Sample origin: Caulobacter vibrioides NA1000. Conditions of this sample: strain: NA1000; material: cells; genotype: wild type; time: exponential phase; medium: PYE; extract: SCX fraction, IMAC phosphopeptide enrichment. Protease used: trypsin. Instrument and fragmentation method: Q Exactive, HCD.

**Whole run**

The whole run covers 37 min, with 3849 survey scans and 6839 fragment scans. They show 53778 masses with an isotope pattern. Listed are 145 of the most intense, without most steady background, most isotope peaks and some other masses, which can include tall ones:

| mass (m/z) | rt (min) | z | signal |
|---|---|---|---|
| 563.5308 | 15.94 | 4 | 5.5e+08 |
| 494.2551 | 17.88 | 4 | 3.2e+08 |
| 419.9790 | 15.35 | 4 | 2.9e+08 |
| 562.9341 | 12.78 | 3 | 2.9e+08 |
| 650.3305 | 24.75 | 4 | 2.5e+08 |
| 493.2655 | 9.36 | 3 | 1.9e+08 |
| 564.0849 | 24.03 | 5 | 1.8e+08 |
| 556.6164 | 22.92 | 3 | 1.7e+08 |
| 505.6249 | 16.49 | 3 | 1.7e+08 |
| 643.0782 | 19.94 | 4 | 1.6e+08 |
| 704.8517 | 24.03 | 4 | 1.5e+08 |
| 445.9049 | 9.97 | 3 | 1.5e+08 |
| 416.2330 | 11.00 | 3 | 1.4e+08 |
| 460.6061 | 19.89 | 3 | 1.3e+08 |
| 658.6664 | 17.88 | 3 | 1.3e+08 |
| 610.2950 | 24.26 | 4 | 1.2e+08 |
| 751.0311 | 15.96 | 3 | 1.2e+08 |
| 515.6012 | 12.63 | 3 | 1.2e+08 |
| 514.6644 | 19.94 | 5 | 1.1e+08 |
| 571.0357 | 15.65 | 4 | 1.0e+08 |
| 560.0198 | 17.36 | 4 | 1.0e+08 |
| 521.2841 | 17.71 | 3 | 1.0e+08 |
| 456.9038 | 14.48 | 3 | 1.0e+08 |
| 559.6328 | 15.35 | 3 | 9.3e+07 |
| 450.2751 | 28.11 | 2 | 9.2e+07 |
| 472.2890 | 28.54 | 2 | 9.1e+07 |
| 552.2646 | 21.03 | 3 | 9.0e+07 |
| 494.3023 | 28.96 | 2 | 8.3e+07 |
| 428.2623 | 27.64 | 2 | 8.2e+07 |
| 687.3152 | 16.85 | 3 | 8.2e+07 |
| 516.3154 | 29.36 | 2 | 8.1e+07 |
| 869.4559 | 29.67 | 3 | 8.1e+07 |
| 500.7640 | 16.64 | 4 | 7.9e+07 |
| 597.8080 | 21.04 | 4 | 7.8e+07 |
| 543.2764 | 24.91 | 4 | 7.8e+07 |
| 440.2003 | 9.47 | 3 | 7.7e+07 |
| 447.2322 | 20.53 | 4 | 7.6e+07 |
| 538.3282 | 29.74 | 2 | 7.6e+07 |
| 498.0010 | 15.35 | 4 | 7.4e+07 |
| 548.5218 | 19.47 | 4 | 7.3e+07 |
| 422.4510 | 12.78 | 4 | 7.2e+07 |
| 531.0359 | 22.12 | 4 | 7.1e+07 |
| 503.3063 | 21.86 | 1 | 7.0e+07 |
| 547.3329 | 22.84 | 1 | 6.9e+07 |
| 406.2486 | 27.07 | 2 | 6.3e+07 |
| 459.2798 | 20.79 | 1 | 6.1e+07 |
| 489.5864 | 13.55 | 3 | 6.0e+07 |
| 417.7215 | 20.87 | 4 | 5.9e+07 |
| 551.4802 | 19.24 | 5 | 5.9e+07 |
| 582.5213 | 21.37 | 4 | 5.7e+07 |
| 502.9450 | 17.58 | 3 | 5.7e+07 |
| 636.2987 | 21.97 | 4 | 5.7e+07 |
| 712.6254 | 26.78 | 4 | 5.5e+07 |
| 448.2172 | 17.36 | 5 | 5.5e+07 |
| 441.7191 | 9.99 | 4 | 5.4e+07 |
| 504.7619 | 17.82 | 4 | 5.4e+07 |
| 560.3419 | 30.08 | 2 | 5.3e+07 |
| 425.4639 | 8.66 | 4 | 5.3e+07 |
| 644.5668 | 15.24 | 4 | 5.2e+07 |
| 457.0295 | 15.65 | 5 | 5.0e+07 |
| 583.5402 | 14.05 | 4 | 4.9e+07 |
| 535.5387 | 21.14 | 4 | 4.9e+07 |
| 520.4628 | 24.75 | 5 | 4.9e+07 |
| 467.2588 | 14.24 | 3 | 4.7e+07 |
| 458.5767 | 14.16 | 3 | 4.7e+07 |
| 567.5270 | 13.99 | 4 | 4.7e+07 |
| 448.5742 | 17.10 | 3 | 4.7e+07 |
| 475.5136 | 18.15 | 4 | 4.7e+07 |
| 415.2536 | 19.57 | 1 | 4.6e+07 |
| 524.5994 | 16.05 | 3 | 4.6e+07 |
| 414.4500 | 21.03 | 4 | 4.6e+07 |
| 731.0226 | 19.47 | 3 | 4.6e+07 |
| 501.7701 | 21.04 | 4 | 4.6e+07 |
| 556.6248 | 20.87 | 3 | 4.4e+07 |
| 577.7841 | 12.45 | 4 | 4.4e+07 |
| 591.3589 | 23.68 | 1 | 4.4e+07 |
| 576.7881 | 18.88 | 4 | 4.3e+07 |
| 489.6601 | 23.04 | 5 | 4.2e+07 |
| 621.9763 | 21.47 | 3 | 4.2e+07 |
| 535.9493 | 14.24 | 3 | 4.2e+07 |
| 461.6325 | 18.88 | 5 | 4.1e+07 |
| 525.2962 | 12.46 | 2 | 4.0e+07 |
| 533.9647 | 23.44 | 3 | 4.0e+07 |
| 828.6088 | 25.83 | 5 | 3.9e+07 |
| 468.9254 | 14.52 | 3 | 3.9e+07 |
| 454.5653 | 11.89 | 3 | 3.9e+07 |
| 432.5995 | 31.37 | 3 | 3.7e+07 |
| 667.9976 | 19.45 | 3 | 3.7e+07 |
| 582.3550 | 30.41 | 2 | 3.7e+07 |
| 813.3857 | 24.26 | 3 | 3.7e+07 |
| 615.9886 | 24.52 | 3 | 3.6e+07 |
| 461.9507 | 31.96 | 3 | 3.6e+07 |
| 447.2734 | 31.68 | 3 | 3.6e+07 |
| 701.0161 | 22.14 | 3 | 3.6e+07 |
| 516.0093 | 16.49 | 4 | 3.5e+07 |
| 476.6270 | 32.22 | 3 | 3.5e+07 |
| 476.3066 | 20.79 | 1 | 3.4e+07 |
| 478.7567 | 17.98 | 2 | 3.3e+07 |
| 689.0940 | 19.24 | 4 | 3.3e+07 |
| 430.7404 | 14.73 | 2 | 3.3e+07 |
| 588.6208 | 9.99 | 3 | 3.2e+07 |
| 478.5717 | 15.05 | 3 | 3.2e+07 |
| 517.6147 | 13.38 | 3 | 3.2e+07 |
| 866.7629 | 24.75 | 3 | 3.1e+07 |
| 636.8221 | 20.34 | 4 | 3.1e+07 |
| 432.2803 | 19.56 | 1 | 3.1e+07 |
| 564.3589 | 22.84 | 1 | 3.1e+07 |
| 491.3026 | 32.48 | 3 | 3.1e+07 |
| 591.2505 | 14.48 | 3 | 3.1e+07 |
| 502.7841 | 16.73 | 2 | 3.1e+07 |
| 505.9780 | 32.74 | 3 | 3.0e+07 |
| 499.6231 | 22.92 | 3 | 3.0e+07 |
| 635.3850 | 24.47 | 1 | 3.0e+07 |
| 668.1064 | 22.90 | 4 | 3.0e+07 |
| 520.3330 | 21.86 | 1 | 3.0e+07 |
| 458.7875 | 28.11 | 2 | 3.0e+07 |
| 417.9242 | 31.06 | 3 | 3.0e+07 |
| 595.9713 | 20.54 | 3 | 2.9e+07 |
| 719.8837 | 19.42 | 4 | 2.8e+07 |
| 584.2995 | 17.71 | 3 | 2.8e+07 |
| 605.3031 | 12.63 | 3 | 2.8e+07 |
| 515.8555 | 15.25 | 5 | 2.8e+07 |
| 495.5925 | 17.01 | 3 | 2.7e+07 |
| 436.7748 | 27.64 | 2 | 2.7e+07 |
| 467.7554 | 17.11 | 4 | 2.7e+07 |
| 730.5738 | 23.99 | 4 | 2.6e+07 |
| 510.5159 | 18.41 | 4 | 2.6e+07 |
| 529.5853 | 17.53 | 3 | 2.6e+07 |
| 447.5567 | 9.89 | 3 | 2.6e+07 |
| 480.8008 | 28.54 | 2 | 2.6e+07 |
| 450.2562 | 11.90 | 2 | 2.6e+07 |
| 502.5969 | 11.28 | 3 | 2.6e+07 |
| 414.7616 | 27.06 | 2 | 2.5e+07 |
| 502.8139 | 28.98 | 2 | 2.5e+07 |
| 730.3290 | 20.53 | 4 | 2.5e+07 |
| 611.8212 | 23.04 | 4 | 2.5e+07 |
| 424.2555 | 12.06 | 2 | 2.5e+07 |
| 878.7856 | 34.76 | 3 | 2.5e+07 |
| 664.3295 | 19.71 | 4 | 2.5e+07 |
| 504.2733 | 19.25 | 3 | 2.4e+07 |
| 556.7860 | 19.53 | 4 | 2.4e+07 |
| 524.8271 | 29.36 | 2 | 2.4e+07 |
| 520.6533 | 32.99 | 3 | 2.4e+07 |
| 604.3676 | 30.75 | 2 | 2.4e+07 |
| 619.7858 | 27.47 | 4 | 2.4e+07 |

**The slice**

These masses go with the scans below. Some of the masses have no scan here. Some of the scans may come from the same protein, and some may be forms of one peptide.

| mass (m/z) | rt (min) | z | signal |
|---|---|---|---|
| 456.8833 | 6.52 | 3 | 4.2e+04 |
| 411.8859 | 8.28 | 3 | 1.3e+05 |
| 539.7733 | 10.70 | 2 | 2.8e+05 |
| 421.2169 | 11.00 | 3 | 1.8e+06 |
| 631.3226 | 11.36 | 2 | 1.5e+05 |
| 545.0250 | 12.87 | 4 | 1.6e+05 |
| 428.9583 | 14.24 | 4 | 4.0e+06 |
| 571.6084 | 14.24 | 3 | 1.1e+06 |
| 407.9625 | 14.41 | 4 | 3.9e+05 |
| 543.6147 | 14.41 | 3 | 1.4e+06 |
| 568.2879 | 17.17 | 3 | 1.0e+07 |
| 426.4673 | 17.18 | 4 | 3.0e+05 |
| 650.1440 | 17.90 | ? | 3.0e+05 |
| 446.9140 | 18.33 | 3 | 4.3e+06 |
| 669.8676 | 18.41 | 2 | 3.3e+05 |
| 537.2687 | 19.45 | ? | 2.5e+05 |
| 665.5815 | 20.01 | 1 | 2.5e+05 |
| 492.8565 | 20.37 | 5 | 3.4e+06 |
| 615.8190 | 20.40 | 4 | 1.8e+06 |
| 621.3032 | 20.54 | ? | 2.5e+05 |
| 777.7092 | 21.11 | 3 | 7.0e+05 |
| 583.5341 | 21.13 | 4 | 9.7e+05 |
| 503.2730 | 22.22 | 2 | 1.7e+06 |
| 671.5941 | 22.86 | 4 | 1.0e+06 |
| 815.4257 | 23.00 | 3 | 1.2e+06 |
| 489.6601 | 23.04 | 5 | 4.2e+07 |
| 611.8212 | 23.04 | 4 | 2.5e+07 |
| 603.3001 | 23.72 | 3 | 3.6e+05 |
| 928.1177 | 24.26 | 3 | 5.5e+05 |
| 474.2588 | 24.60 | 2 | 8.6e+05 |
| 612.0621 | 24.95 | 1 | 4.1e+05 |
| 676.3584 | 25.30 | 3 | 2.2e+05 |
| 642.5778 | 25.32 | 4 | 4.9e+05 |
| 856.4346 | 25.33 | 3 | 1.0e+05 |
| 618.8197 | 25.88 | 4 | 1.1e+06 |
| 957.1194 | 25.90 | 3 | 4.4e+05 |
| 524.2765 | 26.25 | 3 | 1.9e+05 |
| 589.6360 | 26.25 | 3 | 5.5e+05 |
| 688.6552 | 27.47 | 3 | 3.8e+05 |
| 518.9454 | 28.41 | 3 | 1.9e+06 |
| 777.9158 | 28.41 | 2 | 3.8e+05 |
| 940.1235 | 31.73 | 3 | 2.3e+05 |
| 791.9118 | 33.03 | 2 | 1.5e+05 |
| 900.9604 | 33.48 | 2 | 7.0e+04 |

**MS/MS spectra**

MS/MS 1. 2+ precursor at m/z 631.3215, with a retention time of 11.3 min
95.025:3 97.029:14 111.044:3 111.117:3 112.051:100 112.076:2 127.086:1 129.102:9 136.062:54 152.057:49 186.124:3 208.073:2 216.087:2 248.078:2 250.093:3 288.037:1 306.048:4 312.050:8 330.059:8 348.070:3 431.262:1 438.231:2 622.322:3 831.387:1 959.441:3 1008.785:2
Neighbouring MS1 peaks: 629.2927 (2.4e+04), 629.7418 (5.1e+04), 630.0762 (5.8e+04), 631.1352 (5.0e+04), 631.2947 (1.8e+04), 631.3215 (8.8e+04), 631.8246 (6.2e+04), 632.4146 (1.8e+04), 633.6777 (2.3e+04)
Explained peaks:
431.262 y4
831.387 b7
959.441 b9 +AG
129.102 y1-H2O
622.322 p-H2O^2+
Match: ERLSESEAGK(fo)K
ID confidence: very low, 35%
Not ruled out: none found
Source protein: Glutathione hydrolase proenzyme (CCNA_01035, A0A0H3C5B7), if the peptide is right

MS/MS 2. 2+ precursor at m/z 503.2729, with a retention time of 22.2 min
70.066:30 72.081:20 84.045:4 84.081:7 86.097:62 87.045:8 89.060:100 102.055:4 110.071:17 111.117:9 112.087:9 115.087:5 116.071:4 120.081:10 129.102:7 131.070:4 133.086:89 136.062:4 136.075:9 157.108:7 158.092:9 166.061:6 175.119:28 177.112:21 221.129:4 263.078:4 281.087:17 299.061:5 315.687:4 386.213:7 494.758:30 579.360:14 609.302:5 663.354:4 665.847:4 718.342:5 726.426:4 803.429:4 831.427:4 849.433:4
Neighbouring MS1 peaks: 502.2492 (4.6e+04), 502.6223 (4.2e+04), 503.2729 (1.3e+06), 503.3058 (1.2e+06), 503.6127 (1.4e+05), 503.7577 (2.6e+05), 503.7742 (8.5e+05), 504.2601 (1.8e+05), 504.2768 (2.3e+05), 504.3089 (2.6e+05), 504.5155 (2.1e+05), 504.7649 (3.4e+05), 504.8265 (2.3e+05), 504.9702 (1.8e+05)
Explained peaks:
175.119 y1 +R
663.354 y6
849.433 y7 +W
718.342 b6
831.427 b7 +L
157.108 y1-H2O
158.092 y1-NH3
803.429 a7
494.758 p-NH3^2+
86.097 imm. L/I
112.087 imm. R-NH3
120.081 imm. F
Match: RWNFGGLR
ID confidence: high, 99%
Not ruled out: none found
Source protein: Large ribosomal subunit protein uL3 (rplC, Q9A8V3)

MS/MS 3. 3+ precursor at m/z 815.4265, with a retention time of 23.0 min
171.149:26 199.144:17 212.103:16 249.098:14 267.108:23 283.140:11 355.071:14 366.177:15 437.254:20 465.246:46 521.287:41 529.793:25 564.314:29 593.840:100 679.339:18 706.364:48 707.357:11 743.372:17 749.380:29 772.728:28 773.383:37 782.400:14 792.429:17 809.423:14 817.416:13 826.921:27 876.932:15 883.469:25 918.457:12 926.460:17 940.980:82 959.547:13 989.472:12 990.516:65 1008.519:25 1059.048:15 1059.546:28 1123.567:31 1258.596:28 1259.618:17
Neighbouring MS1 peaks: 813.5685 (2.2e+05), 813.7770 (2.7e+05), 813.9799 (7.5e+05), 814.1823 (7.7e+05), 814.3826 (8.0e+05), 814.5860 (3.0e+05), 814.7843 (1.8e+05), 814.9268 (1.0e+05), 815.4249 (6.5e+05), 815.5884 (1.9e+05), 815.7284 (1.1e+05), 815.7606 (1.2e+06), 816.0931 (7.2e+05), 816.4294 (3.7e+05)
Explained peaks:
521.287 y4
593.840 y10^2+
826.921 y14^2+
883.469 y15^2+ +I
940.980 y16^2+ +D
990.516 y17^2+ +V
1059.048 y18^2+ +H
706.364 y18^3+
1123.567 y19^2+ +E
749.380 y19^3+
782.400 y20^3+ +V
199.144 b2 +VV
465.246 b4 +EH
564.314 b5 +V
679.339 b6 +D
792.429 b7 +I
1258.596 b11
743.372 b13^2+ +AR
171.149 a2
437.254 a4
809.423 p-H2O^3+
249.098 int. EH-H2O
267.108 int. EH
366.177 int. VEH
1059.546 y18^2+ 13C
Match: VVEHVDITSYDARPIIDSMRK
ID confidence: fairly high, 90%
Not ruled out: none found
Source protein: Deoxyhypusine synthase-like protein (CC_0359, Q9AB72)

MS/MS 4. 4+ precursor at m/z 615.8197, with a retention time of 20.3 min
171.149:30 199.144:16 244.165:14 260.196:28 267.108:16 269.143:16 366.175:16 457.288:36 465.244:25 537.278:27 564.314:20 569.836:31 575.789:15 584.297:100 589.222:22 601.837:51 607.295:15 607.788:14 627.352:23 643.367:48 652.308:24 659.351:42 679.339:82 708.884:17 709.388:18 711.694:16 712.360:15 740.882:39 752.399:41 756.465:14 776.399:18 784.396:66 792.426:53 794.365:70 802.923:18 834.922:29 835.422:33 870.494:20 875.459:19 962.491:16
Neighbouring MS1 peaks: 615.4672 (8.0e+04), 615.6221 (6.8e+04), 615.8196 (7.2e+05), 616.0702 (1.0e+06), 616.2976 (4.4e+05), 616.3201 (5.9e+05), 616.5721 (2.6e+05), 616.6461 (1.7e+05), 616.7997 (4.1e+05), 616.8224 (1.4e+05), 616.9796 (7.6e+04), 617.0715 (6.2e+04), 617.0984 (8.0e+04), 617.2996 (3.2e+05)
Compared with scan 3, the neutral mass is about 15.99 Da heavier. Recurring here: that scan's b2, b4, b5, b6 and b7. Shifted by that mass, divided by the ion's charge: scan 3's y4 to 537.278, y10^2+ to 601.837, y14^2+ to 834.922, y18^3+ to 711.694.
Explained peaks:
537.278 y4
269.143 y4^2+
652.308 y5 +D
601.837 y10^2+
659.351 y11^2+ +D
740.882 y12^2+ +Y
784.396 y13^2+ +S
834.922 y14^2+ +T
711.694 y18^3+
199.144 b2 +VV
465.244 b4 +EH
564.314 b5 +V
679.339 b6 +D
792.426 b7 +I
962.491 b17^2+
569.836 y10-CH4SO^2+
627.352 y11-CH4SO^2+
708.884 y12-CH4SO^2+
752.399 y13-CH4SO^2+
802.923 y14-CH4SO^2+
875.459 b8-H2O
171.149 a2
267.108 int. EH
366.175 int. VEH
709.388 y12-CH4SO^2+ 13C
835.422 y14^2+ 13C
Match: VVEHVDITSYDARPIIDSM(ox)RK
ID confidence: high, 99%
Not ruled out: none found
Source protein: Deoxyhypusine synthase-like protein (CC_0359, Q9AB72)

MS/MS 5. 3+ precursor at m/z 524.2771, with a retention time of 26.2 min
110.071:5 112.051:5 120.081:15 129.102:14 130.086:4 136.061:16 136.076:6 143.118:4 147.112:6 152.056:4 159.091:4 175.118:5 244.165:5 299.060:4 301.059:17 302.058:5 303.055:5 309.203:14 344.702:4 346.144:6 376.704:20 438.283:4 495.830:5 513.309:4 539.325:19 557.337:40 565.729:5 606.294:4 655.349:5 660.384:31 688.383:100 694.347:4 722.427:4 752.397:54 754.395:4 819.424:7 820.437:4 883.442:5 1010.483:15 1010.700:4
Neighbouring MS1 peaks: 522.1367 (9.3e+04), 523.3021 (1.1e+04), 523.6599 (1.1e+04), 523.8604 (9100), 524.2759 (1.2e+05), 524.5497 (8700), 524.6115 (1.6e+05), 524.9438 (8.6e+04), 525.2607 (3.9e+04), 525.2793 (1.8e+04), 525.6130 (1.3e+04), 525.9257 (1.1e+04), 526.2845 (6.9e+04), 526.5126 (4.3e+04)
Explained peaks:
147.112 y1 +K
655.349 y5
752.397 y6 +P
376.704 y6^2+
883.442 y7 +M
557.337 b5
688.383 b6 +M
819.424 b7 +M
129.102 y1-H2O
130.086 y1-NH3
344.702 y6-CH4SO^2+
120.081 b2-NH3^2+
438.283 b4-H2O
539.325 b5-H2O
660.384 a6
346.144 int. PTM(ox)
606.294 int. PTM(ox)LF
Match: RVLSTMMPTM(ox)LFK
ID confidence: fairly high, 90%
Not ruled out: none found
Source protein: Glutathione hydrolase proenzyme (CCNA_01035, A0A0H3C5B7)

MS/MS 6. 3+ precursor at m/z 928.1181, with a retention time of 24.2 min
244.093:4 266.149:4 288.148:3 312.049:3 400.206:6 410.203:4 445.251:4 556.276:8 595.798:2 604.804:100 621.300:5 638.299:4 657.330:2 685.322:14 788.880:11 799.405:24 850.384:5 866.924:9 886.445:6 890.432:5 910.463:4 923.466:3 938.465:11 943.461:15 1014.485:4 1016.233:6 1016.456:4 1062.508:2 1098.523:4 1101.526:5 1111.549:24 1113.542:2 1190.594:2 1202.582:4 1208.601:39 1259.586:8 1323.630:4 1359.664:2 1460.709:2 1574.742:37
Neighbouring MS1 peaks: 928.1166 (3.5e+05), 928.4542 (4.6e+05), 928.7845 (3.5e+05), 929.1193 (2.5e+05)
Explained peaks:
445.251 y4
799.405 y8
400.206 y8^2+
886.445 y9 +S
943.461 y10 +G
1014.485 y11 +A
1111.549 y12 +P
556.276 y12^2+
1208.601 y13 +P
604.804 y13^2+
1323.630 y14 +D
288.148 b2 +RM
685.322 b5 +PNW
938.465 b8 +PGV
1101.526 b9 +Y
1202.582 b10 +T
1259.586 b11 +G
1574.742 b14 +VTD
1190.594 y13-H2O
595.798 y13-H2O^2+
621.300 b11-H2O^2+
657.330 a5
266.149 int. PPA
410.203 int. PPAGS
Match: RMPNWPGVYTGVTDPPAGSPGAEAQAR
ID confidence: high, 99%
Not ruled out: none found
Source protein: Ferritin superfamily protein (CCNA_00592, A0A0H3C532)

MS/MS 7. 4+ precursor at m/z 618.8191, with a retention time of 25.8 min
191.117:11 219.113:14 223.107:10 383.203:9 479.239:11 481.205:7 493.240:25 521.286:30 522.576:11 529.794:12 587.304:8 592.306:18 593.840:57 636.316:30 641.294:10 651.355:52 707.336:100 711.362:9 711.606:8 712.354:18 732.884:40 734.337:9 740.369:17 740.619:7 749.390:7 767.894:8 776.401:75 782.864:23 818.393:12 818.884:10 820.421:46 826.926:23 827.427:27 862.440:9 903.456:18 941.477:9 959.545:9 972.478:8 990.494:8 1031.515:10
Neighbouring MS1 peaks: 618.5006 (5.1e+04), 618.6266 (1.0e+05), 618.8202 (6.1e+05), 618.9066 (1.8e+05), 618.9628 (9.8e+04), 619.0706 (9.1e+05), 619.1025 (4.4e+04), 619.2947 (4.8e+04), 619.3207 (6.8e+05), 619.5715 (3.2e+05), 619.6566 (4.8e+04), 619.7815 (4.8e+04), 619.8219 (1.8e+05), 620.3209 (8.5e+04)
Against scan 3, the neutral mass is about 27.99 Da heavier. Recurring here: scan 3's y4, y10^2+ and y14^2+. Moved by the same mass: scan 3's b4 to 493.240, b5 to 592.306, b6 to 707.336, b7 to 820.421.
Explained peaks:
521.286 y4
636.316 y5 +D
749.390 y6 +I
959.545 y8 +PI
593.840 y10^2+ +AR
651.355 y11^2+ +D
732.884 y12^2+ +Y
776.401 y13^2+ +S
826.926 y14^2+ +T
493.240 b4
592.306 b5 +V
707.336 b6 +D
820.421 b7 +I
862.440 b15^2+
767.894 y13-NH3^2+
903.456 b8-H2O
990.494 b9-H2O
481.205 int. EHVD
827.427 y14^2+ 13C
Match: (fo)-VVEHVDITSYDARPIIDSMRK
ID confidence: medium, 80%
Not ruled out: none found
Source protein: Deoxyhypusine synthase-like protein (CC_0359, Q9AB72), if the peptide is right

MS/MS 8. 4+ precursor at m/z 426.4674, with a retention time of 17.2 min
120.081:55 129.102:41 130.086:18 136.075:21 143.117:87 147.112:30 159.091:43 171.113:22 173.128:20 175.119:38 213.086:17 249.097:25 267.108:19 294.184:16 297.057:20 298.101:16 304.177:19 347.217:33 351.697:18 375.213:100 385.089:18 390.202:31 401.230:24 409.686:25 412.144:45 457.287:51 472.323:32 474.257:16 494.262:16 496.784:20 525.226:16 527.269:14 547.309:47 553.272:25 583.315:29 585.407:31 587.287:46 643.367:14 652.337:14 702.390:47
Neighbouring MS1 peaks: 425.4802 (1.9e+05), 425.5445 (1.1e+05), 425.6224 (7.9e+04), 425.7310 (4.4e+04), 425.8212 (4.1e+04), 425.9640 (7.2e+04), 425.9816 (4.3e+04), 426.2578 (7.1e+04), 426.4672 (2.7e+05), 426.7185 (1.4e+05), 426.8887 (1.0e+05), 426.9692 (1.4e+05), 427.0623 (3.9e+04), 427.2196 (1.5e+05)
Explained peaks:
147.112 y1 +K
294.184 y5^2+
702.390 y6 +D
351.697 y6^2+
401.230 y7^2+ +V
494.262 y9^2+ +DA
304.177 b2 +RF
375.213 b3 +A
587.287 b5 +PD
129.102 y1-H2O
130.086 y1-NH3
347.217 a3
120.081 imm. F
Match: RFAPDEDAVDGRLNK
ID confidence: high, 99%
Not ruled out: none found
Source protein: Uncharacterized protein (CCNA_01520, A0A0H3C9L7)

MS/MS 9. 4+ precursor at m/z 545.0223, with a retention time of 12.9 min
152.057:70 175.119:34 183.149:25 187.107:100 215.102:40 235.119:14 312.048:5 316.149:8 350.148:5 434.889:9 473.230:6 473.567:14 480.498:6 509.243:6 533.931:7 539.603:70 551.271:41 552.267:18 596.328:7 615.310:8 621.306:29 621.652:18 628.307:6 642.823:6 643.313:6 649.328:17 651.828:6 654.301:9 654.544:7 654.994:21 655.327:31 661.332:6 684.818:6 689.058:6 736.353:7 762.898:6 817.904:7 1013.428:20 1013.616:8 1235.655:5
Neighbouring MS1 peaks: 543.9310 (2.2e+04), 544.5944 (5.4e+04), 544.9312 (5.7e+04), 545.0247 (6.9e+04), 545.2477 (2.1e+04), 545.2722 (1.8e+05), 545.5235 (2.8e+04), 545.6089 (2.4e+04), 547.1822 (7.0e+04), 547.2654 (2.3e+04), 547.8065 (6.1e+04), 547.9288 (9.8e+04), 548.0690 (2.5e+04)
Explained peaks: none
Match: none found

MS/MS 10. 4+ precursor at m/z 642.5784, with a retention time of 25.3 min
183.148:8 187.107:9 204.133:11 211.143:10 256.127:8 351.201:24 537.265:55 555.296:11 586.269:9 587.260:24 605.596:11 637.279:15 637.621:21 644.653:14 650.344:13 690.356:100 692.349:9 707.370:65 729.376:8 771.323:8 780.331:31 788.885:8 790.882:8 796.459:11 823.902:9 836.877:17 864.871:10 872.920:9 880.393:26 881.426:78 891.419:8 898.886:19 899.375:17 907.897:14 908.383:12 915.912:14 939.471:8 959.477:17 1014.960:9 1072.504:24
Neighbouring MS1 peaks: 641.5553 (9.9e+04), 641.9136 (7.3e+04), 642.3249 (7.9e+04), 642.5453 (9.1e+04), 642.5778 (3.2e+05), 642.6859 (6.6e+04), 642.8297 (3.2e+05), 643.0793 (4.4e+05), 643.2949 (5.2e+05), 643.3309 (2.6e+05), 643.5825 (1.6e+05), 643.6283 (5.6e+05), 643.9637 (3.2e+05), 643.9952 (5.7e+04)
Explained peaks:
204.133 y2 +GK
351.201 y3 +F
537.265 y5 +GE
650.344 y6 +I
707.370 y7 +G
790.882 y15^2+
939.471 y18^2+ +PSL
690.356 b6
881.426 b16^2+
959.477 b18^2+ +VG
187.107 y2-NH3
872.920 b16-NH3^2+
Match: LRSFADPSLDRYPGADVGIGEFGK
ID confidence: fairly high, 90%
Not ruled out: none found
Source protein: UDP-2,3-diacylglucosamine pyrophosphatase LpxI (lpxI, Q9A716)

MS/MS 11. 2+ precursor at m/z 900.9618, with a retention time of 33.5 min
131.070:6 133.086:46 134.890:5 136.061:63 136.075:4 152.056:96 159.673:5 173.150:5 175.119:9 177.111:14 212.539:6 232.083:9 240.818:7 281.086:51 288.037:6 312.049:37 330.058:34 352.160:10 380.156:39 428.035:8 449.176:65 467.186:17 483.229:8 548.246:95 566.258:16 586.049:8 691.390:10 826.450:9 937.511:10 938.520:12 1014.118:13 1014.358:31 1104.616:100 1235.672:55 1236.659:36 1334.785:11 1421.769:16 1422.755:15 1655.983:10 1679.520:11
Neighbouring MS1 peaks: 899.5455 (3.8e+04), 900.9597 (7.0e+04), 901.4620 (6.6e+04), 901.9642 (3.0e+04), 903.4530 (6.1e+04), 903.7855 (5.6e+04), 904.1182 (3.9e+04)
Explained peaks:
175.119 y1 +R
1104.616 y10
1235.672 y11 +M
1421.769 y13 +SV
281.086 b2 +(fo)-HD
380.156 b3 +V
467.186 b4 +S
566.258 b5 +V
449.176 b4-H2O
548.246 b5-H2O
352.160 a3
Match: (fo)-HDVSVMPLGFPTGFLR
ID confidence: very low, 35%
Not ruled out: none found
Source protein: Membrane-bound aldehyde dehydrogenase, large subunit (CCNA_02352, A0A0H3CA84), if the peptide is right

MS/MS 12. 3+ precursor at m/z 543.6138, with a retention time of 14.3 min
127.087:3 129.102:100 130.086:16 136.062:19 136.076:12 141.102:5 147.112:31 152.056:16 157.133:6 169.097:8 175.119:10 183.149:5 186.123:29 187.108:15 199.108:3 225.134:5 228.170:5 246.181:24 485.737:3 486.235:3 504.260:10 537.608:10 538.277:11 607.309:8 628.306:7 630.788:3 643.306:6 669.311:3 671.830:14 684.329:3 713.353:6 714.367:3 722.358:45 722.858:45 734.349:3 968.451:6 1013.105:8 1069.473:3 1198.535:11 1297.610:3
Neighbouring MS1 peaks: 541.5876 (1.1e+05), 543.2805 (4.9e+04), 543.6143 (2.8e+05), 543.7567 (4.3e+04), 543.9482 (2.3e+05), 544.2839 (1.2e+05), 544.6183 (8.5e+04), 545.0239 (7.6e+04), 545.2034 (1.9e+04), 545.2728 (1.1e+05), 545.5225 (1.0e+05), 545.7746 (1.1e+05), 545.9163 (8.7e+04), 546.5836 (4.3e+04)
Explained peaks:
147.112 y1 +K
246.181 y2 +V
607.309 y10^2+
671.830 y11^2+ +E
722.358 y12^2+ +T
186.123 b2 +GK
129.102 y1-H2O
130.086 y1-NH3
228.170 y2-H2O
713.353 y12-H2O^2+
169.097 b2-NH3
537.608 p-H2O^3+
136.076 imm. Y
722.858 y12^2+ 13C
Match: GKTEVYRGAEYEVK
ID confidence: fairly high, 90%
Not ruled out: none found
Source protein: Nitrogen regulatory protein P-II (glnC, A0A0H3C637)

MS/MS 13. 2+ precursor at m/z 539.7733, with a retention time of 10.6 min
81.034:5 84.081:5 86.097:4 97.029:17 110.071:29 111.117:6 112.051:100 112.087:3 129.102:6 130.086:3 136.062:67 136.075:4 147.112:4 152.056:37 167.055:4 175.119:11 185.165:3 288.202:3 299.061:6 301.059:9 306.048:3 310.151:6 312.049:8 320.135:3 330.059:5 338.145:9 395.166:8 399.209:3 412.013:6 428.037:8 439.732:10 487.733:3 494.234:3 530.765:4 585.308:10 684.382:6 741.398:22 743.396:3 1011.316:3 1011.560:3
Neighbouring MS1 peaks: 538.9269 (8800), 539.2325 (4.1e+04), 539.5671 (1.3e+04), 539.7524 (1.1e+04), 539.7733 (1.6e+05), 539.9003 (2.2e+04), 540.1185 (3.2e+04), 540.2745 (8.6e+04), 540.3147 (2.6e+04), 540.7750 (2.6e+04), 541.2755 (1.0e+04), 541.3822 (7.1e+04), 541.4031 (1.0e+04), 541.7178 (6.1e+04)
Explained peaks:
175.119 y1 +R
399.209 y3 +SH
585.308 y5 +SV
684.382 y6 +V
741.398 y7 +G
439.732 y8^2+ +H
338.145 b3 +(fo)-ATH
395.166 b4 +G
494.234 b5 +V
320.135 b3-H2O
310.151 a3
530.765 p-H2O^2+
110.071 imm. H
112.087 imm. R-NH3
Match: (fo)-ATHGVSVSHR
ID confidence: medium, 70%
Not ruled out: AT(fo)HGVSVSHR (very low, 10%)
Source protein: Large ribosomal subunit protein uL3 (rplC, Q9A8V3), if the peptide is right

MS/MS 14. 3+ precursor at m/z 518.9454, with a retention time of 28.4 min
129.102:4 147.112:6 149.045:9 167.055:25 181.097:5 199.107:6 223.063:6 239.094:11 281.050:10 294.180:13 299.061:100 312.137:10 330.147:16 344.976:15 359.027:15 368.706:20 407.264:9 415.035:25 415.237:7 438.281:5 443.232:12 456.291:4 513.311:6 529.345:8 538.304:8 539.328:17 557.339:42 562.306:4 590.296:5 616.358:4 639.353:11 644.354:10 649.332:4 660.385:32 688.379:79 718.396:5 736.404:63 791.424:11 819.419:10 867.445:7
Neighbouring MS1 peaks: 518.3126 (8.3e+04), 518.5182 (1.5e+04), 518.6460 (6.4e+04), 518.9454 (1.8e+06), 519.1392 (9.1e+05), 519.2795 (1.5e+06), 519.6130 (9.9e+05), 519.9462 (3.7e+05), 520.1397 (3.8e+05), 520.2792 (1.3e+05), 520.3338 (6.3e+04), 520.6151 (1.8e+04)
Relative to scan 5, the neutral mass is about 16.00 Da lighter. The peaks in common include that scan's b5, b6, b7 and y1. Shifted by that mass, divided by the ion's charge: scan 5's y5 to 639.353, y6 to 736.404, y6^2+ to 368.706, y7 to 867.445.
Explained peaks:
147.112 y1 +K
294.180 y2 +F
407.264 y3 +L
538.304 y4 +M
639.353 y5 +T
736.404 y6 +P
368.706 y6^2+
867.445 y7 +M
456.291 b4
557.339 b5 +T
688.379 b6 +M
819.419 b7 +M
129.102 y1-H2O
718.396 y6-H2O
438.281 b4-H2O
539.328 b5-H2O
529.345 a5
660.385 a6
791.424 a7
181.097 int. PT-H2O
199.107 int. PT
312.137 int. MPT-H2O
330.147 int. MPT
443.232 int. PTML
590.296 int. PTMLF
Match: RVLSTMMPTMLFK
ID confidence: high, 99%
Not ruled out: none found
Source protein: Glutathione hydrolase proenzyme (CCNA_01035, A0A0H3C5B7)

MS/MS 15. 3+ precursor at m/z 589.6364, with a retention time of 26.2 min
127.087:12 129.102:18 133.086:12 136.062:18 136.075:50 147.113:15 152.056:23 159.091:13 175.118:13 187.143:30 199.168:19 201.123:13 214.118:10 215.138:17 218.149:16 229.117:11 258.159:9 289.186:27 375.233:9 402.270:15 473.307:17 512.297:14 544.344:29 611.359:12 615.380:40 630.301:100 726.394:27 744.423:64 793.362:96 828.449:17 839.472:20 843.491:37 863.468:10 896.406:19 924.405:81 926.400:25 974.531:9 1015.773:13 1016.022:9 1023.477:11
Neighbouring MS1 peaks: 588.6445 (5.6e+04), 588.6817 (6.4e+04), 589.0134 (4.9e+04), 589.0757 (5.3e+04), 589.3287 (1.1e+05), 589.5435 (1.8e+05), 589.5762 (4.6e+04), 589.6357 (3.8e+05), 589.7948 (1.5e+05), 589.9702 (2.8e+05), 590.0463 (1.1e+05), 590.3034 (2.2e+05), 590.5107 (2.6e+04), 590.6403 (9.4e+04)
Explained peaks:
147.113 y1 +K
218.149 y2 +A
289.186 y3 +A
402.270 y4 +I
473.307 y5 +A
544.344 y6 +A
615.380 y7 +A
744.423 y8 +E
843.491 y9 +V
974.531 y10 +M
201.123 b3^2+ +RLM
630.301 b5 +ND
793.362 b6 +Y
924.405 b7 +M
1023.477 b8 +V
129.102 y1-H2O
127.087 b2-NH3^2+
896.406 a7
214.118 int. AAA
229.117 int. VE
136.075 imm. Y
Match: RLMNDYMVEAAAIAAK
ID confidence: high, 99%
Not ruled out: none found
Source protein: Membrane-bound aldehyde dehydrogenase, large subunit (CCNA_02352, A0A0H3CA84)

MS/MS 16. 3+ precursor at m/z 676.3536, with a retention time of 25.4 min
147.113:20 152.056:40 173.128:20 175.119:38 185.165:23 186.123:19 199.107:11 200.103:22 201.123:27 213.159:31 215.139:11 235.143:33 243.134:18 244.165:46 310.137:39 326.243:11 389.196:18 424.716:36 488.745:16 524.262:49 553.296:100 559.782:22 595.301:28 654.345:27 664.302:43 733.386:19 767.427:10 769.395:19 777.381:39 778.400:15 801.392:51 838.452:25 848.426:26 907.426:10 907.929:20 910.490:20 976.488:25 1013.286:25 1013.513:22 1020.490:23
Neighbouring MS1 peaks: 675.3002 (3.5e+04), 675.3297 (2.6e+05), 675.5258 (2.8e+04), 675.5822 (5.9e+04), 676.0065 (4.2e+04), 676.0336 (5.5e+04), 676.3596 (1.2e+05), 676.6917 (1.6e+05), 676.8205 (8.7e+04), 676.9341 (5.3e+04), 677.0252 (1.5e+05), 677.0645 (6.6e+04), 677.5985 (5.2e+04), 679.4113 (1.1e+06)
Explained peaks:
147.113 y1 +K
244.165 y2 +P
553.296 y5 +PPD
654.345 y6 +T
767.427 y7 +L
664.302 b6
777.381 b7 +L
389.196 b7^2+
848.426 b8 +A
424.716 b8^2+
976.488 b9 +Q
488.745 b9^2+
524.262 b10^2+ +A
559.782 b11^2+ +A
595.301 b12^2+ +A
199.107 int. TP
200.103 int. AQ
215.139 int. LT
243.134 int. EL
310.137 int. PPD
Match: RASYGELAQAAAALTPPDPK
ID confidence: fairly high, 90%
Not ruled out: none found
Source protein: Membrane-bound aldehyde dehydrogenase, large subunit (CCNA_02352, A0A0H3CA84)

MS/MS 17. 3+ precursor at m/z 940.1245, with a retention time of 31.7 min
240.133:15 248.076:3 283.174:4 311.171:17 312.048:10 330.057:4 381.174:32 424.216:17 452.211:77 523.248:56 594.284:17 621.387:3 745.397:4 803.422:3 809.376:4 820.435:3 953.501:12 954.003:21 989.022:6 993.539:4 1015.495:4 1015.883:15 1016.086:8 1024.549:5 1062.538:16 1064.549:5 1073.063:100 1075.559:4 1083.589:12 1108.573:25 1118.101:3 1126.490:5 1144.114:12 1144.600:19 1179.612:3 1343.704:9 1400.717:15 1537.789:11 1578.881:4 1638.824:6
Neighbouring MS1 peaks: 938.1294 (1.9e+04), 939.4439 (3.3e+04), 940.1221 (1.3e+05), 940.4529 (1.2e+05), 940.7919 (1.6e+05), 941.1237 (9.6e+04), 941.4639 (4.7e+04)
Explained peaks: none
Match: no reliable match

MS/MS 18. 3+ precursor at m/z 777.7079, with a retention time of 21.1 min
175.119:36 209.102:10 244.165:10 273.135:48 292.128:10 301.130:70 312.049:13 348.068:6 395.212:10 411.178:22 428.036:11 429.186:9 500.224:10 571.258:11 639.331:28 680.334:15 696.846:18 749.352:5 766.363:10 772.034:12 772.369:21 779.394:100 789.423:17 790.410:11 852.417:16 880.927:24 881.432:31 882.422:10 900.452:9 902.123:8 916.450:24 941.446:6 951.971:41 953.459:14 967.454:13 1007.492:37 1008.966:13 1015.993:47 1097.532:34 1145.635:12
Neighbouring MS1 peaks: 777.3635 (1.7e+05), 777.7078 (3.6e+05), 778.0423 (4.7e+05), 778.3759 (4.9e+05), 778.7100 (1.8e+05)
Explained peaks:
175.119 y1 +R
680.334 y5
639.331 y10^2+
696.846 y11^2+ +D
852.417 y14^2+ +PVD
880.927 y15^2+ +G
916.450 y16^2+ +A
951.971 y17^2+ +A
1015.993 y18^2+ +Q
1097.532 y19^2+ +Y
301.130 b2 +HY
429.186 b3 +Q
500.224 b4 +A
571.258 b5 +A
1007.492 y18-NH3^2+
411.178 b3-H2O
273.135 a2
772.034 p-NH3^3+
292.128 int. YQ
772.369 p-NH3^3+ 13C
881.432 y15^2+ 13C
Match: HYQAAGPVDDNVLRDNYIDR
ID confidence: high, 99%
Not ruled out: none found
Source protein: Deoxyhypusine synthase-like protein (CC_0359, Q9AB72)

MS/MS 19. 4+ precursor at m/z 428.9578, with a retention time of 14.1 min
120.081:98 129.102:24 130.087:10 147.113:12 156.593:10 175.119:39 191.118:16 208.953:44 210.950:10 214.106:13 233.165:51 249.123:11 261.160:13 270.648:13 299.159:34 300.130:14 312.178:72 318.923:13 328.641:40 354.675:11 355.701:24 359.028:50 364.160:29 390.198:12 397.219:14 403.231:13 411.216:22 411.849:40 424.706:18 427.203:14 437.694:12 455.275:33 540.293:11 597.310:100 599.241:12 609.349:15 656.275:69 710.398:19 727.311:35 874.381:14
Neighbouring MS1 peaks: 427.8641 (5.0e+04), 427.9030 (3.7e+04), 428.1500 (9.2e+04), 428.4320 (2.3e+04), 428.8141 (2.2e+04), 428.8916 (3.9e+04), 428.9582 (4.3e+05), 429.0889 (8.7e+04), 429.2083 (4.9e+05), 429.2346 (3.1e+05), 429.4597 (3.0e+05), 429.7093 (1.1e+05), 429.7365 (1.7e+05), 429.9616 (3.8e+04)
Explained peaks:
175.119 y1 +R
312.178 y2 +H
156.593 y2^2+
427.203 y3 +D
214.106 y3^2+
300.130 y5^2+ +GD
656.275 y6 +G
328.641 y6^2+
727.311 y7 +A
364.160 y7^2+
874.381 y8 +F
437.694 y8^2+
455.275 b4
609.349 b6 +PG
710.398 b7 +T
355.701 b7^2+
411.216 b8-H2O^2+
424.706 p-NH3^4+
120.081 imm. F
Match: LARNPGTEFAGGDDHR
ID confidence: high, 99%
Not ruled out: none found
Source protein: Uncharacterized protein (CCNA_01520, A0A0H3C9L7)

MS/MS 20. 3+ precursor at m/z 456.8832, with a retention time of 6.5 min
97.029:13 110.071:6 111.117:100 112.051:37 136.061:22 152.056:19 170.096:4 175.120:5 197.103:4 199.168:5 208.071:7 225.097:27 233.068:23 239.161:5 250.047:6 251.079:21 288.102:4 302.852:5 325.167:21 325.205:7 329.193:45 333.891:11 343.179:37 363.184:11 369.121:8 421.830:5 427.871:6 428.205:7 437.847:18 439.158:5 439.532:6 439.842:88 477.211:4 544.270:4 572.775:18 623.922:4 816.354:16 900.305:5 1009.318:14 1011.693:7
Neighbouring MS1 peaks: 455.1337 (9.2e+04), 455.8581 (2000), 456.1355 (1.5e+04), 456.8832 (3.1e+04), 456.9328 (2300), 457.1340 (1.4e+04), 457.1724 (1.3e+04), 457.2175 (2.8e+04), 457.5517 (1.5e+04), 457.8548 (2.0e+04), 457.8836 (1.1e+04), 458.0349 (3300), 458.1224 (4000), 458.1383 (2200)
Explained peaks:
175.120 y1 +R
329.193 y3 +PG
544.270 y10^2+
572.775 y11^2+ +G
427.871 y12^3+ +H
225.097 b2 +SH
197.103 a2
110.071 imm. H
428.205 y12^3+ 13C
Match: SHGSTGNRQDPGR
ID confidence: medium, 80%
Not ruled out: none found
Source protein: Large ribosomal subunit protein uL3 (rplC, Q9A8V3), if the peptide is right

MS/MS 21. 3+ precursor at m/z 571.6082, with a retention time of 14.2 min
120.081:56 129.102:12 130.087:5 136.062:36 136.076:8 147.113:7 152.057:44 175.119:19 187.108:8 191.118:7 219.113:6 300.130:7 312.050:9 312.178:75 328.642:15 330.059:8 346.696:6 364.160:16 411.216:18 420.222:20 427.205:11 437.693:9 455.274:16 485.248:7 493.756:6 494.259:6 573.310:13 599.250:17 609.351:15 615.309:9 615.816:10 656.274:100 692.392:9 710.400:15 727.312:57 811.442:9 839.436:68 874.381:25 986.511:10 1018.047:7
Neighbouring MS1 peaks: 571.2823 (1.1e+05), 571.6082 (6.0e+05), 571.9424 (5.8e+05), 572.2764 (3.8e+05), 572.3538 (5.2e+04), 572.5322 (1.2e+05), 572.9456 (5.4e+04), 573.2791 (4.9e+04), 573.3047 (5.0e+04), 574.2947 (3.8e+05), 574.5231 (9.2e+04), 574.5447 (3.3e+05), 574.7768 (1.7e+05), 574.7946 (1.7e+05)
The same neutral mass as scan 19, in a different charge state and at about the same time. Shared peaks include that scan's y3, y5^2+, y6, y6^2+, y7, y7^2+, y8 and y8^2+.
Explained peaks:
175.119 y1 +R
312.178 y2 +H
427.205 y3 +D
599.250 y5 +GD
300.130 y5^2+
656.274 y6 +G
328.642 y6^2+
727.312 y7 +A
364.160 y7^2+
874.381 y8 +F
437.693 y8^2+
455.274 b4
609.351 b6 +PG
710.400 b7 +T
839.436 b8 +E
420.222 b8^2+
986.511 b9 +F
493.756 b9^2+
346.696 b7-H2O^2+
411.216 b8-H2O^2+
485.248 b9-NH3^2+
811.442 a8
191.118 int. FA-CO
219.113 int. FA
120.081 imm. F
494.259 b9^2+ 13C
Match: LARNPGTEFAGGDDHR
ID confidence: high, 99%
Not ruled out: none found
Source protein: Uncharacterized protein (CCNA_01520, A0A0H3C9L7)

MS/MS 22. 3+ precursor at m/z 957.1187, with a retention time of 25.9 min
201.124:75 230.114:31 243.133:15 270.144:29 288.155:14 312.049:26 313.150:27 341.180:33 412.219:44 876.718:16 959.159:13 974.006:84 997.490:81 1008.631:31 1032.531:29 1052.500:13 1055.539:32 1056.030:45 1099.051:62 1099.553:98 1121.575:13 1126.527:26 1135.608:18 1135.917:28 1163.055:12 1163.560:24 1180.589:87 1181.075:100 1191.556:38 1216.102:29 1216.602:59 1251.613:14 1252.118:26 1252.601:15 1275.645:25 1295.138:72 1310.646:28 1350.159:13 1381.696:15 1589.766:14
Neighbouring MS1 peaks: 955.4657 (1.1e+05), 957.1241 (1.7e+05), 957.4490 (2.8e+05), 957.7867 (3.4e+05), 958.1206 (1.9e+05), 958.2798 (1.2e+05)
Explained peaks:
997.490 y9
1126.527 y10 +E
1310.646 y12 +AL
1381.696 y13 +A
1589.766 y15 +AH
974.006 y18^2+ +PFI
1055.539 y19^2+ +Y
1099.051 y20^2+ +S
1180.589 y21^2+ +Y
1216.102 y22^2+ +A
1251.613 y23^2+ +A
201.124 b2 +TV
270.144 b3-H3PO4
341.180 b4-H3PO4
412.219 b5-H3PO4
243.133 int. LE
1099.553 y20^2+ 13C
1216.602 y22^2+ 13C
1252.118 y23^2+ 13C
Match: TVS(ph)AAYSYPFIAHAALEPQNCTAHVK
ID confidence: low, 55%
Not ruled out: T(ph)VSAAYSYPFIAHAALEPQNCTAHVK (very low, 30%)
Source protein: Membrane-bound aldehyde dehydrogenase, large subunit (CCNA_02352, A0A0H3CA84)

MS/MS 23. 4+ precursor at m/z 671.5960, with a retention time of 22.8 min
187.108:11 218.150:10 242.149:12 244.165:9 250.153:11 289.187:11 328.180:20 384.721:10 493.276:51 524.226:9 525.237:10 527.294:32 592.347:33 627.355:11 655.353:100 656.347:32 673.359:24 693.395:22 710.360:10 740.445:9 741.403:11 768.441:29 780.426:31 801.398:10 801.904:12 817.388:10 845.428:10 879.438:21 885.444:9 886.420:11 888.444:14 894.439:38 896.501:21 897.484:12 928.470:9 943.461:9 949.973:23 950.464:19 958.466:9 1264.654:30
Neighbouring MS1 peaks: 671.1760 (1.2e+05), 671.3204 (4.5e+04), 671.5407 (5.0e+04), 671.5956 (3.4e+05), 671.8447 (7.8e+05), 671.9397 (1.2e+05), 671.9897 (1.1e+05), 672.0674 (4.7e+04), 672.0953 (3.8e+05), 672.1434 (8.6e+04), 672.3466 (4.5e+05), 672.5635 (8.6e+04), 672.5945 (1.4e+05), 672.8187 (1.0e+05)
Explained peaks:
218.150 y2 +AK
289.187 y3 +A
493.276 y5 +GF
592.347 y6 +V
693.395 y7 +T
780.426 y8 +S
1264.654 y13
801.398 y16^2+ +AEH
894.439 y17^2+ +W
958.466 y18^2+ +Q
527.294 b5
655.353 b6 +Q
328.180 b6^2+
768.441 b7 +I
384.721 b7^2+
896.501 b8 +Q
710.360 b12^2+
888.444 b16^2+
879.438 b16-H2O^2+
943.461 b17-H2O^2+
627.355 a6
740.445 a7
242.149 int. LQ
524.226 int. WAEH
801.904 y16^2+ 13C
Match: GREALQIQWAEHPTASQSTVGFAAK
ID confidence: high, 99%
Not ruled out: none found
Source protein: Membrane-bound aldehyde dehydrogenase, large subunit (CCNA_02352, A0A0H3CA84)

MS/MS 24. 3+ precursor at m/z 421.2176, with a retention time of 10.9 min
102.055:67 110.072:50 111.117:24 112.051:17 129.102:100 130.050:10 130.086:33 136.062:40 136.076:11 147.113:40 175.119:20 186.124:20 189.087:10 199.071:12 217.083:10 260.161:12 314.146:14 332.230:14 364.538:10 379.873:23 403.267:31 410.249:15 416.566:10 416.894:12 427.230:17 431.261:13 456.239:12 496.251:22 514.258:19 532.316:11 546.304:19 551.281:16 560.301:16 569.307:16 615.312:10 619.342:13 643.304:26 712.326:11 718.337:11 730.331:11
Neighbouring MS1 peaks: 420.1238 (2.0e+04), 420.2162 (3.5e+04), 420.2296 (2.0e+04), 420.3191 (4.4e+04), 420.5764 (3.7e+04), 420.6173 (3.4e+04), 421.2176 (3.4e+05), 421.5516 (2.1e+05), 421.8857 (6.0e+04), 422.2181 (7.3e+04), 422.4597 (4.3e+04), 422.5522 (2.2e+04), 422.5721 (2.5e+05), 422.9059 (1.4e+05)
Explained peaks: none
Match: no confident match

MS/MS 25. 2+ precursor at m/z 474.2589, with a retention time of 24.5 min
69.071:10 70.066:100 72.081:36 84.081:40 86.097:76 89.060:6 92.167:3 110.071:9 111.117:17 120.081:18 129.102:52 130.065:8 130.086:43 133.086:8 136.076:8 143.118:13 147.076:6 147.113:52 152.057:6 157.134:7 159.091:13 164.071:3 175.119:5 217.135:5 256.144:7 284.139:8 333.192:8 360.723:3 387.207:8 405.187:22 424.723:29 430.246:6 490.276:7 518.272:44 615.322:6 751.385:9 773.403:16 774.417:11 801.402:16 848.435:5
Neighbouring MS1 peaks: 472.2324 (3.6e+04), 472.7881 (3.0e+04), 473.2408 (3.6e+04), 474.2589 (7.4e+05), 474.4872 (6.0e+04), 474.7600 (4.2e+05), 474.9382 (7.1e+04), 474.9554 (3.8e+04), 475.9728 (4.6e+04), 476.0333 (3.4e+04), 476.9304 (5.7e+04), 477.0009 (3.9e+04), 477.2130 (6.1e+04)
Explained peaks:
147.113 y1 +K
333.192 y2 +W
430.246 y3 +P
405.187 b3 +(fo)-YGR
518.272 b4 +L
615.322 b5 +P
801.402 b6 +W
129.102 y1-H2O
130.086 y1-NH3
164.071 a1
490.276 a4
773.403 a6
256.144 int. PW-CO
284.139 int. PW
70.066 imm. P
84.081 imm. K-NH3
86.097 imm. L/I
136.076 imm. Y
159.091 imm. W
Match: (fo)-YGRLPWK
ID confidence: medium, 80%
Not ruled out: none found
Source protein: Glutathione hydrolase proenzyme (CCNA_01035, A0A0H3C5B7), if the peptide is right

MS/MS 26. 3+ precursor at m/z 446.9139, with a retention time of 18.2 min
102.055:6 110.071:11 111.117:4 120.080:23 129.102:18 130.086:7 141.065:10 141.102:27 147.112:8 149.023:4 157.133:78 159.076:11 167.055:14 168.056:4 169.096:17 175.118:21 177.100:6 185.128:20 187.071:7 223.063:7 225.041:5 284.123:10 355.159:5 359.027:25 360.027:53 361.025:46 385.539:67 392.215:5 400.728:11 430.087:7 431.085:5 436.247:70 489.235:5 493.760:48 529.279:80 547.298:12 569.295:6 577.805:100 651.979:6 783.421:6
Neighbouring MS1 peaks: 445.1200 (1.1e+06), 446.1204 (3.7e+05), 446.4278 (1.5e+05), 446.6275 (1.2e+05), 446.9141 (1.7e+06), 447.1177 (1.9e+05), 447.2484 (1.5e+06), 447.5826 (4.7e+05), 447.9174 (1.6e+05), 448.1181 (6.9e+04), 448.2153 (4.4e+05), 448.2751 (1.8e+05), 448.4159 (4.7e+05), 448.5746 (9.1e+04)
Explained peaks:
175.118 y1 +R
547.298 y5
400.728 y7^2+ +PR
436.247 y8^2+ +A
493.760 y9^2+ +D
529.279 y10^2+ +A
577.805 y11^2+ +P
385.539 y11^3+
185.128 b2 +AL
783.421 y7-NH3
392.215 y7-NH3^2+
569.295 y11-NH3^2+
157.133 a2
141.102 int. PA-CO
159.076 int. AD-CO
169.096 int. PA
187.071 int. AD
284.123 int. PAD
355.159 int. PADA
120.080 imm. F
Match: ALPADAPRPGAFR
ID confidence: high, 99%
Not ruled out: none found
Source protein: Large ribosomal subunit protein uL3 (rplC, Q9A8V3)

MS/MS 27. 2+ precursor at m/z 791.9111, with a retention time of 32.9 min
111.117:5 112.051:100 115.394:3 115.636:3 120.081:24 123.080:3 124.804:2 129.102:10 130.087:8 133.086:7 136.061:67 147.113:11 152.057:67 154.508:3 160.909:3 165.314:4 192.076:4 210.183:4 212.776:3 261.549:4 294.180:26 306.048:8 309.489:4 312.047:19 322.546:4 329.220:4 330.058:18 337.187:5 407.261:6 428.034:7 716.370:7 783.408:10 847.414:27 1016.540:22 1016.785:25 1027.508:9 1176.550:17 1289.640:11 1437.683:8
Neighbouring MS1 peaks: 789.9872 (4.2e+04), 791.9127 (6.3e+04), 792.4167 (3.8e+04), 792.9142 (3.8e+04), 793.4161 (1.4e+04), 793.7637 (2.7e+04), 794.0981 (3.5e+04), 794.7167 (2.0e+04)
Explained peaks: none
Match: unidentified

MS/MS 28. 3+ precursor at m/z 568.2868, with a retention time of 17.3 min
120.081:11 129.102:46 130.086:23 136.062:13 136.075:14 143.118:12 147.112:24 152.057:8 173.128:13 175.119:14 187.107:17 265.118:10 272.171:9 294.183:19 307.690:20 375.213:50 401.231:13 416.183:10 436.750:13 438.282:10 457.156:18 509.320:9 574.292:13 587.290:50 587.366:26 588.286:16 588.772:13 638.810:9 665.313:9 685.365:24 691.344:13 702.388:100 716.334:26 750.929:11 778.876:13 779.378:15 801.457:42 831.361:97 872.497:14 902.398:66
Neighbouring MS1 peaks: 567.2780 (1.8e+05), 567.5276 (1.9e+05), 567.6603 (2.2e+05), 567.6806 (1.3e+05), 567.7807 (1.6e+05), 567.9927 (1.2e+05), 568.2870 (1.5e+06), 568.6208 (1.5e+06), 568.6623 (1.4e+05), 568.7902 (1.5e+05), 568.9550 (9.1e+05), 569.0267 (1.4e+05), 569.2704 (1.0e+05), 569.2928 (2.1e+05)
The same neutral mass as scan 8, in a different charge state and at about the same time. Recurring here: that scan's b3, b5, y1, y5^2+, y6 and y7^2+.
Explained peaks:
147.112 y1 +K
587.366 y5
294.183 y5^2+
702.388 y6 +D
801.457 y7 +V
401.231 y7^2+
872.497 y8 +A
436.750 y8^2+
375.213 b3 +RFA
587.290 b5 +PD
716.334 b6 +E
831.361 b7 +D
416.183 b7^2+
902.398 b8 +A
665.313 b12^2+
778.876 b14^2+ +LN
129.102 y1-H2O
130.086 y1-NH3
685.365 y6-NH3
691.344 y13-H2O^2+
457.156 int. PDED
120.081 imm. F
779.378 b14^2+ 13C
Match: RFAPDEDAVDGRLNK
ID confidence: high, 99%
Not ruled out: none found
Source protein: Uncharacterized protein (CCNA_01520, A0A0H3C9L7)

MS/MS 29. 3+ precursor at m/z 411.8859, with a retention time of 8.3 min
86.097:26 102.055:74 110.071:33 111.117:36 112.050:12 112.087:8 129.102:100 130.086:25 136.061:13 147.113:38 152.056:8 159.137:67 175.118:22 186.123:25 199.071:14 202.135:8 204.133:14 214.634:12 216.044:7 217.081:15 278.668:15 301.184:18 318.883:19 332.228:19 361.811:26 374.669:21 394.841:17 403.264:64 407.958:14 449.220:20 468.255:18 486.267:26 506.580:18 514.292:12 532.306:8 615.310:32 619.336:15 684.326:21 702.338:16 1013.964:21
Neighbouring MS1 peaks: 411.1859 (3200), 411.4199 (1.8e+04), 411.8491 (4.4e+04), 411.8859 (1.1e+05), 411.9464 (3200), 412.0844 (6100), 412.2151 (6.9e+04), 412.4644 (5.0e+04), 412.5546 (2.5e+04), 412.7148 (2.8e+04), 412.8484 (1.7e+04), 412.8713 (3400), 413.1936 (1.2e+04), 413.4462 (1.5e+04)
Explained peaks:
147.113 y1 +K
332.228 y3 +GK
403.264 y4 +A
202.135 y4^2+
532.306 y5 +E
619.336 y6 +S
486.267 b4
615.310 b5 +E
702.338 b6 +S
129.102 y1-H2O
130.086 y1-NH3
514.292 y5-H2O
468.255 b4-H2O
684.326 b6-H2O
102.055 a1
186.123 int. GK
199.071 int. SE-H2O
217.081 int. SE
86.097 imm. L/I
112.087 imm. R-NH3
Match: ERLSESEAGKK
ID confidence: high, 99%
Not ruled out: none found
Source protein: Glutathione hydrolase proenzyme (CCNA_01035, A0A0H3C5B7)

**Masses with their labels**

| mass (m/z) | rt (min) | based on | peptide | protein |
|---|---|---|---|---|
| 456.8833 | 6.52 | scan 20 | SHGSTGNRQDPGR (uncertain) | rplC, if the peptide is right |
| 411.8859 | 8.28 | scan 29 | ERLSESEAGKK | Glutathione hydrolase proenzyme (A0A0H3C5B7) |
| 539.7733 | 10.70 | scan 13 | (fo)-ATHGVSVSHR (uncertain) | rplC, if the peptide is right |
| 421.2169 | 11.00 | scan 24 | unassigned | - |
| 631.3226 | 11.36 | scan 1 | ERLSESEAGK(fo)K (only a guess) | Glutathione hydrolase proenzyme (A0A0H3C5B7), if the peptide is right |
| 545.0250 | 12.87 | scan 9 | unassigned | - |
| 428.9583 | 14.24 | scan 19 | LARNPGTEFAGGDDHR | Uncharacterized protein (A0A0H3C9L7) |
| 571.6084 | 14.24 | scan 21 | LARNPGTEFAGGDDHR | Uncharacterized protein (A0A0H3C9L7) |
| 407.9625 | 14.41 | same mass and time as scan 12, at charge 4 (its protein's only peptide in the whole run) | GKTEVYRGAEYEVK | glnC (rests on one peptide) |
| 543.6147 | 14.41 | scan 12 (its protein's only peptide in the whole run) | GKTEVYRGAEYEVK | glnC (rests on one peptide) |
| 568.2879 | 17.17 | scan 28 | RFAPDEDAVDGRLNK | Uncharacterized protein (A0A0H3C9L7) |
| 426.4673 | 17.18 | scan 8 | RFAPDEDAVDGRLNK | Uncharacterized protein (A0A0H3C9L7) |
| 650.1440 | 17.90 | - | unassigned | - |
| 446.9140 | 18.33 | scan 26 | ALPADAPRPGAFR | rplC |
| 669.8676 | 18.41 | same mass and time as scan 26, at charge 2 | ALPADAPRPGAFR | rplC |
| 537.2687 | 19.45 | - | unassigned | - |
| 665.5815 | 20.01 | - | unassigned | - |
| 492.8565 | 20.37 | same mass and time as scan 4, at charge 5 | VVEHVDITSYDARPIIDSM(ox)RK | CC_0359 |
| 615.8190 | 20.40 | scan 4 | VVEHVDITSYDARPIIDSM(ox)RK | CC_0359 |
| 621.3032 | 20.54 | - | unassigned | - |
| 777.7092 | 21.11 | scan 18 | HYQAAGPVDDNVLRDNYIDR | CC_0359 |
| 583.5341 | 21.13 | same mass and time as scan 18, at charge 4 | HYQAAGPVDDNVLRDNYIDR | CC_0359 |
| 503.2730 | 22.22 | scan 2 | RWNFGGLR | rplC |
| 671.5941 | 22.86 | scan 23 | GREALQIQWAEHPTASQSTVGFAAK | Membrane-bound aldehyde dehydrogenase, large subunit (A0A0H3CA84) |
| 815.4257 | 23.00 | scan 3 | VVEHVDITSYDARPIIDSMRK | CC_0359 |
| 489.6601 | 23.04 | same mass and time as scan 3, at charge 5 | VVEHVDITSYDARPIIDSMRK | CC_0359 |
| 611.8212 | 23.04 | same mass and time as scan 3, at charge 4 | VVEHVDITSYDARPIIDSMRK | CC_0359 |
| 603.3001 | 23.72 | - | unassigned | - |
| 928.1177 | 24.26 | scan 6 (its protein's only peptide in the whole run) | RMPNWPGVYTGVTDPPAGSPGAEAQAR | Ferritin superfamily protein (A0A0H3C532) (rests on one peptide) |
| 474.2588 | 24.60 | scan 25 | (fo)-YGRLPWK (uncertain) | Glutathione hydrolase proenzyme (A0A0H3C5B7), if the peptide is right |
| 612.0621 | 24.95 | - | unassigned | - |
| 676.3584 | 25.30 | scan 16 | RASYGELAQAAAALTPPDPK | Membrane-bound aldehyde dehydrogenase, large subunit (A0A0H3CA84) |
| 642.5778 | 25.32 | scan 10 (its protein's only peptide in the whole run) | LRSFADPSLDRYPGADVGIGEFGK | lpxI (rests on one peptide) |
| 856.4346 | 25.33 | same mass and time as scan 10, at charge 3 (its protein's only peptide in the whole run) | LRSFADPSLDRYPGADVGIGEFGK | lpxI (rests on one peptide) |
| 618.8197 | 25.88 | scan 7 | (fo)-VVEHVDITSYDARPIIDSMRK (uncertain) | CC_0359, if the peptide is right |
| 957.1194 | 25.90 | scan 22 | TVS(ph)AAYSYPFIAHAALEPQNCTAHVK (site uncertain) | Membrane-bound aldehyde dehydrogenase, large subunit (A0A0H3CA84) |
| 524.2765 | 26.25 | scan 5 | RVLSTMMPTM(ox)LFK | Glutathione hydrolase proenzyme (A0A0H3C5B7) |
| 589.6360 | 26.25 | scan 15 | RLMNDYMVEAAAIAAK | Membrane-bound aldehyde dehydrogenase, large subunit (A0A0H3CA84) |
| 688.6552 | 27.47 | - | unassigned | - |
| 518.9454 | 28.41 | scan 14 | RVLSTMMPTMLFK | Glutathione hydrolase proenzyme (A0A0H3C5B7) |
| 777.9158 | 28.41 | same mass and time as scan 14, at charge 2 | RVLSTMMPTMLFK | Glutathione hydrolase proenzyme (A0A0H3C5B7) |
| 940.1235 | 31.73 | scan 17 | unassigned | - |
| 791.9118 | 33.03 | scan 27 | unassigned | - |
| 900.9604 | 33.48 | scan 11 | (fo)-HDVSVMPLGFPTGFLR (only a guess) | Membrane-bound aldehyde dehydrogenase, large subunit (A0A0H3CA84), if the peptide is right |

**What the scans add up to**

- Scans 2 and 26: 2 peptides of Large ribosomal subunit protein uL3 (rplC, Q9A8V3). These scans cover residues 130-137 and 216-228 of its 255 residues. Scans 13 and 20 may belong here too.
- Scans 3, 4 and 18: 2 peptides of Deoxyhypusine synthase-like protein (CC_0359, Q9AB72). These scans cover residues 34-54 and 129-148 of its 367 residues. Scan 7 may belong here too.
- Scans 5, 14 and 29: 2 peptides of Glutathione hydrolase proenzyme (CCNA_01035, A0A0H3C5B7). These scans cover residues 248-258 and 511-523 of its 630 residues. Scans 1 and 25 may belong here too.
- Scans 8, 19, 21 and 28: 2 peptides of Uncharacterized protein (CCNA_01520, A0A0H3C9L7). These scans cover residues 10-25 and 55-69 of its 124 residues.
- Scans 15, 16, 22 and 23: 4 peptides of Membrane-bound aldehyde dehydrogenase, large subunit (CCNA_02352, A0A0H3CA84). These scans cover residues 158-177, 279-303, 332-357 and 402-417 of its 724 residues. Scan 11 may belong here too.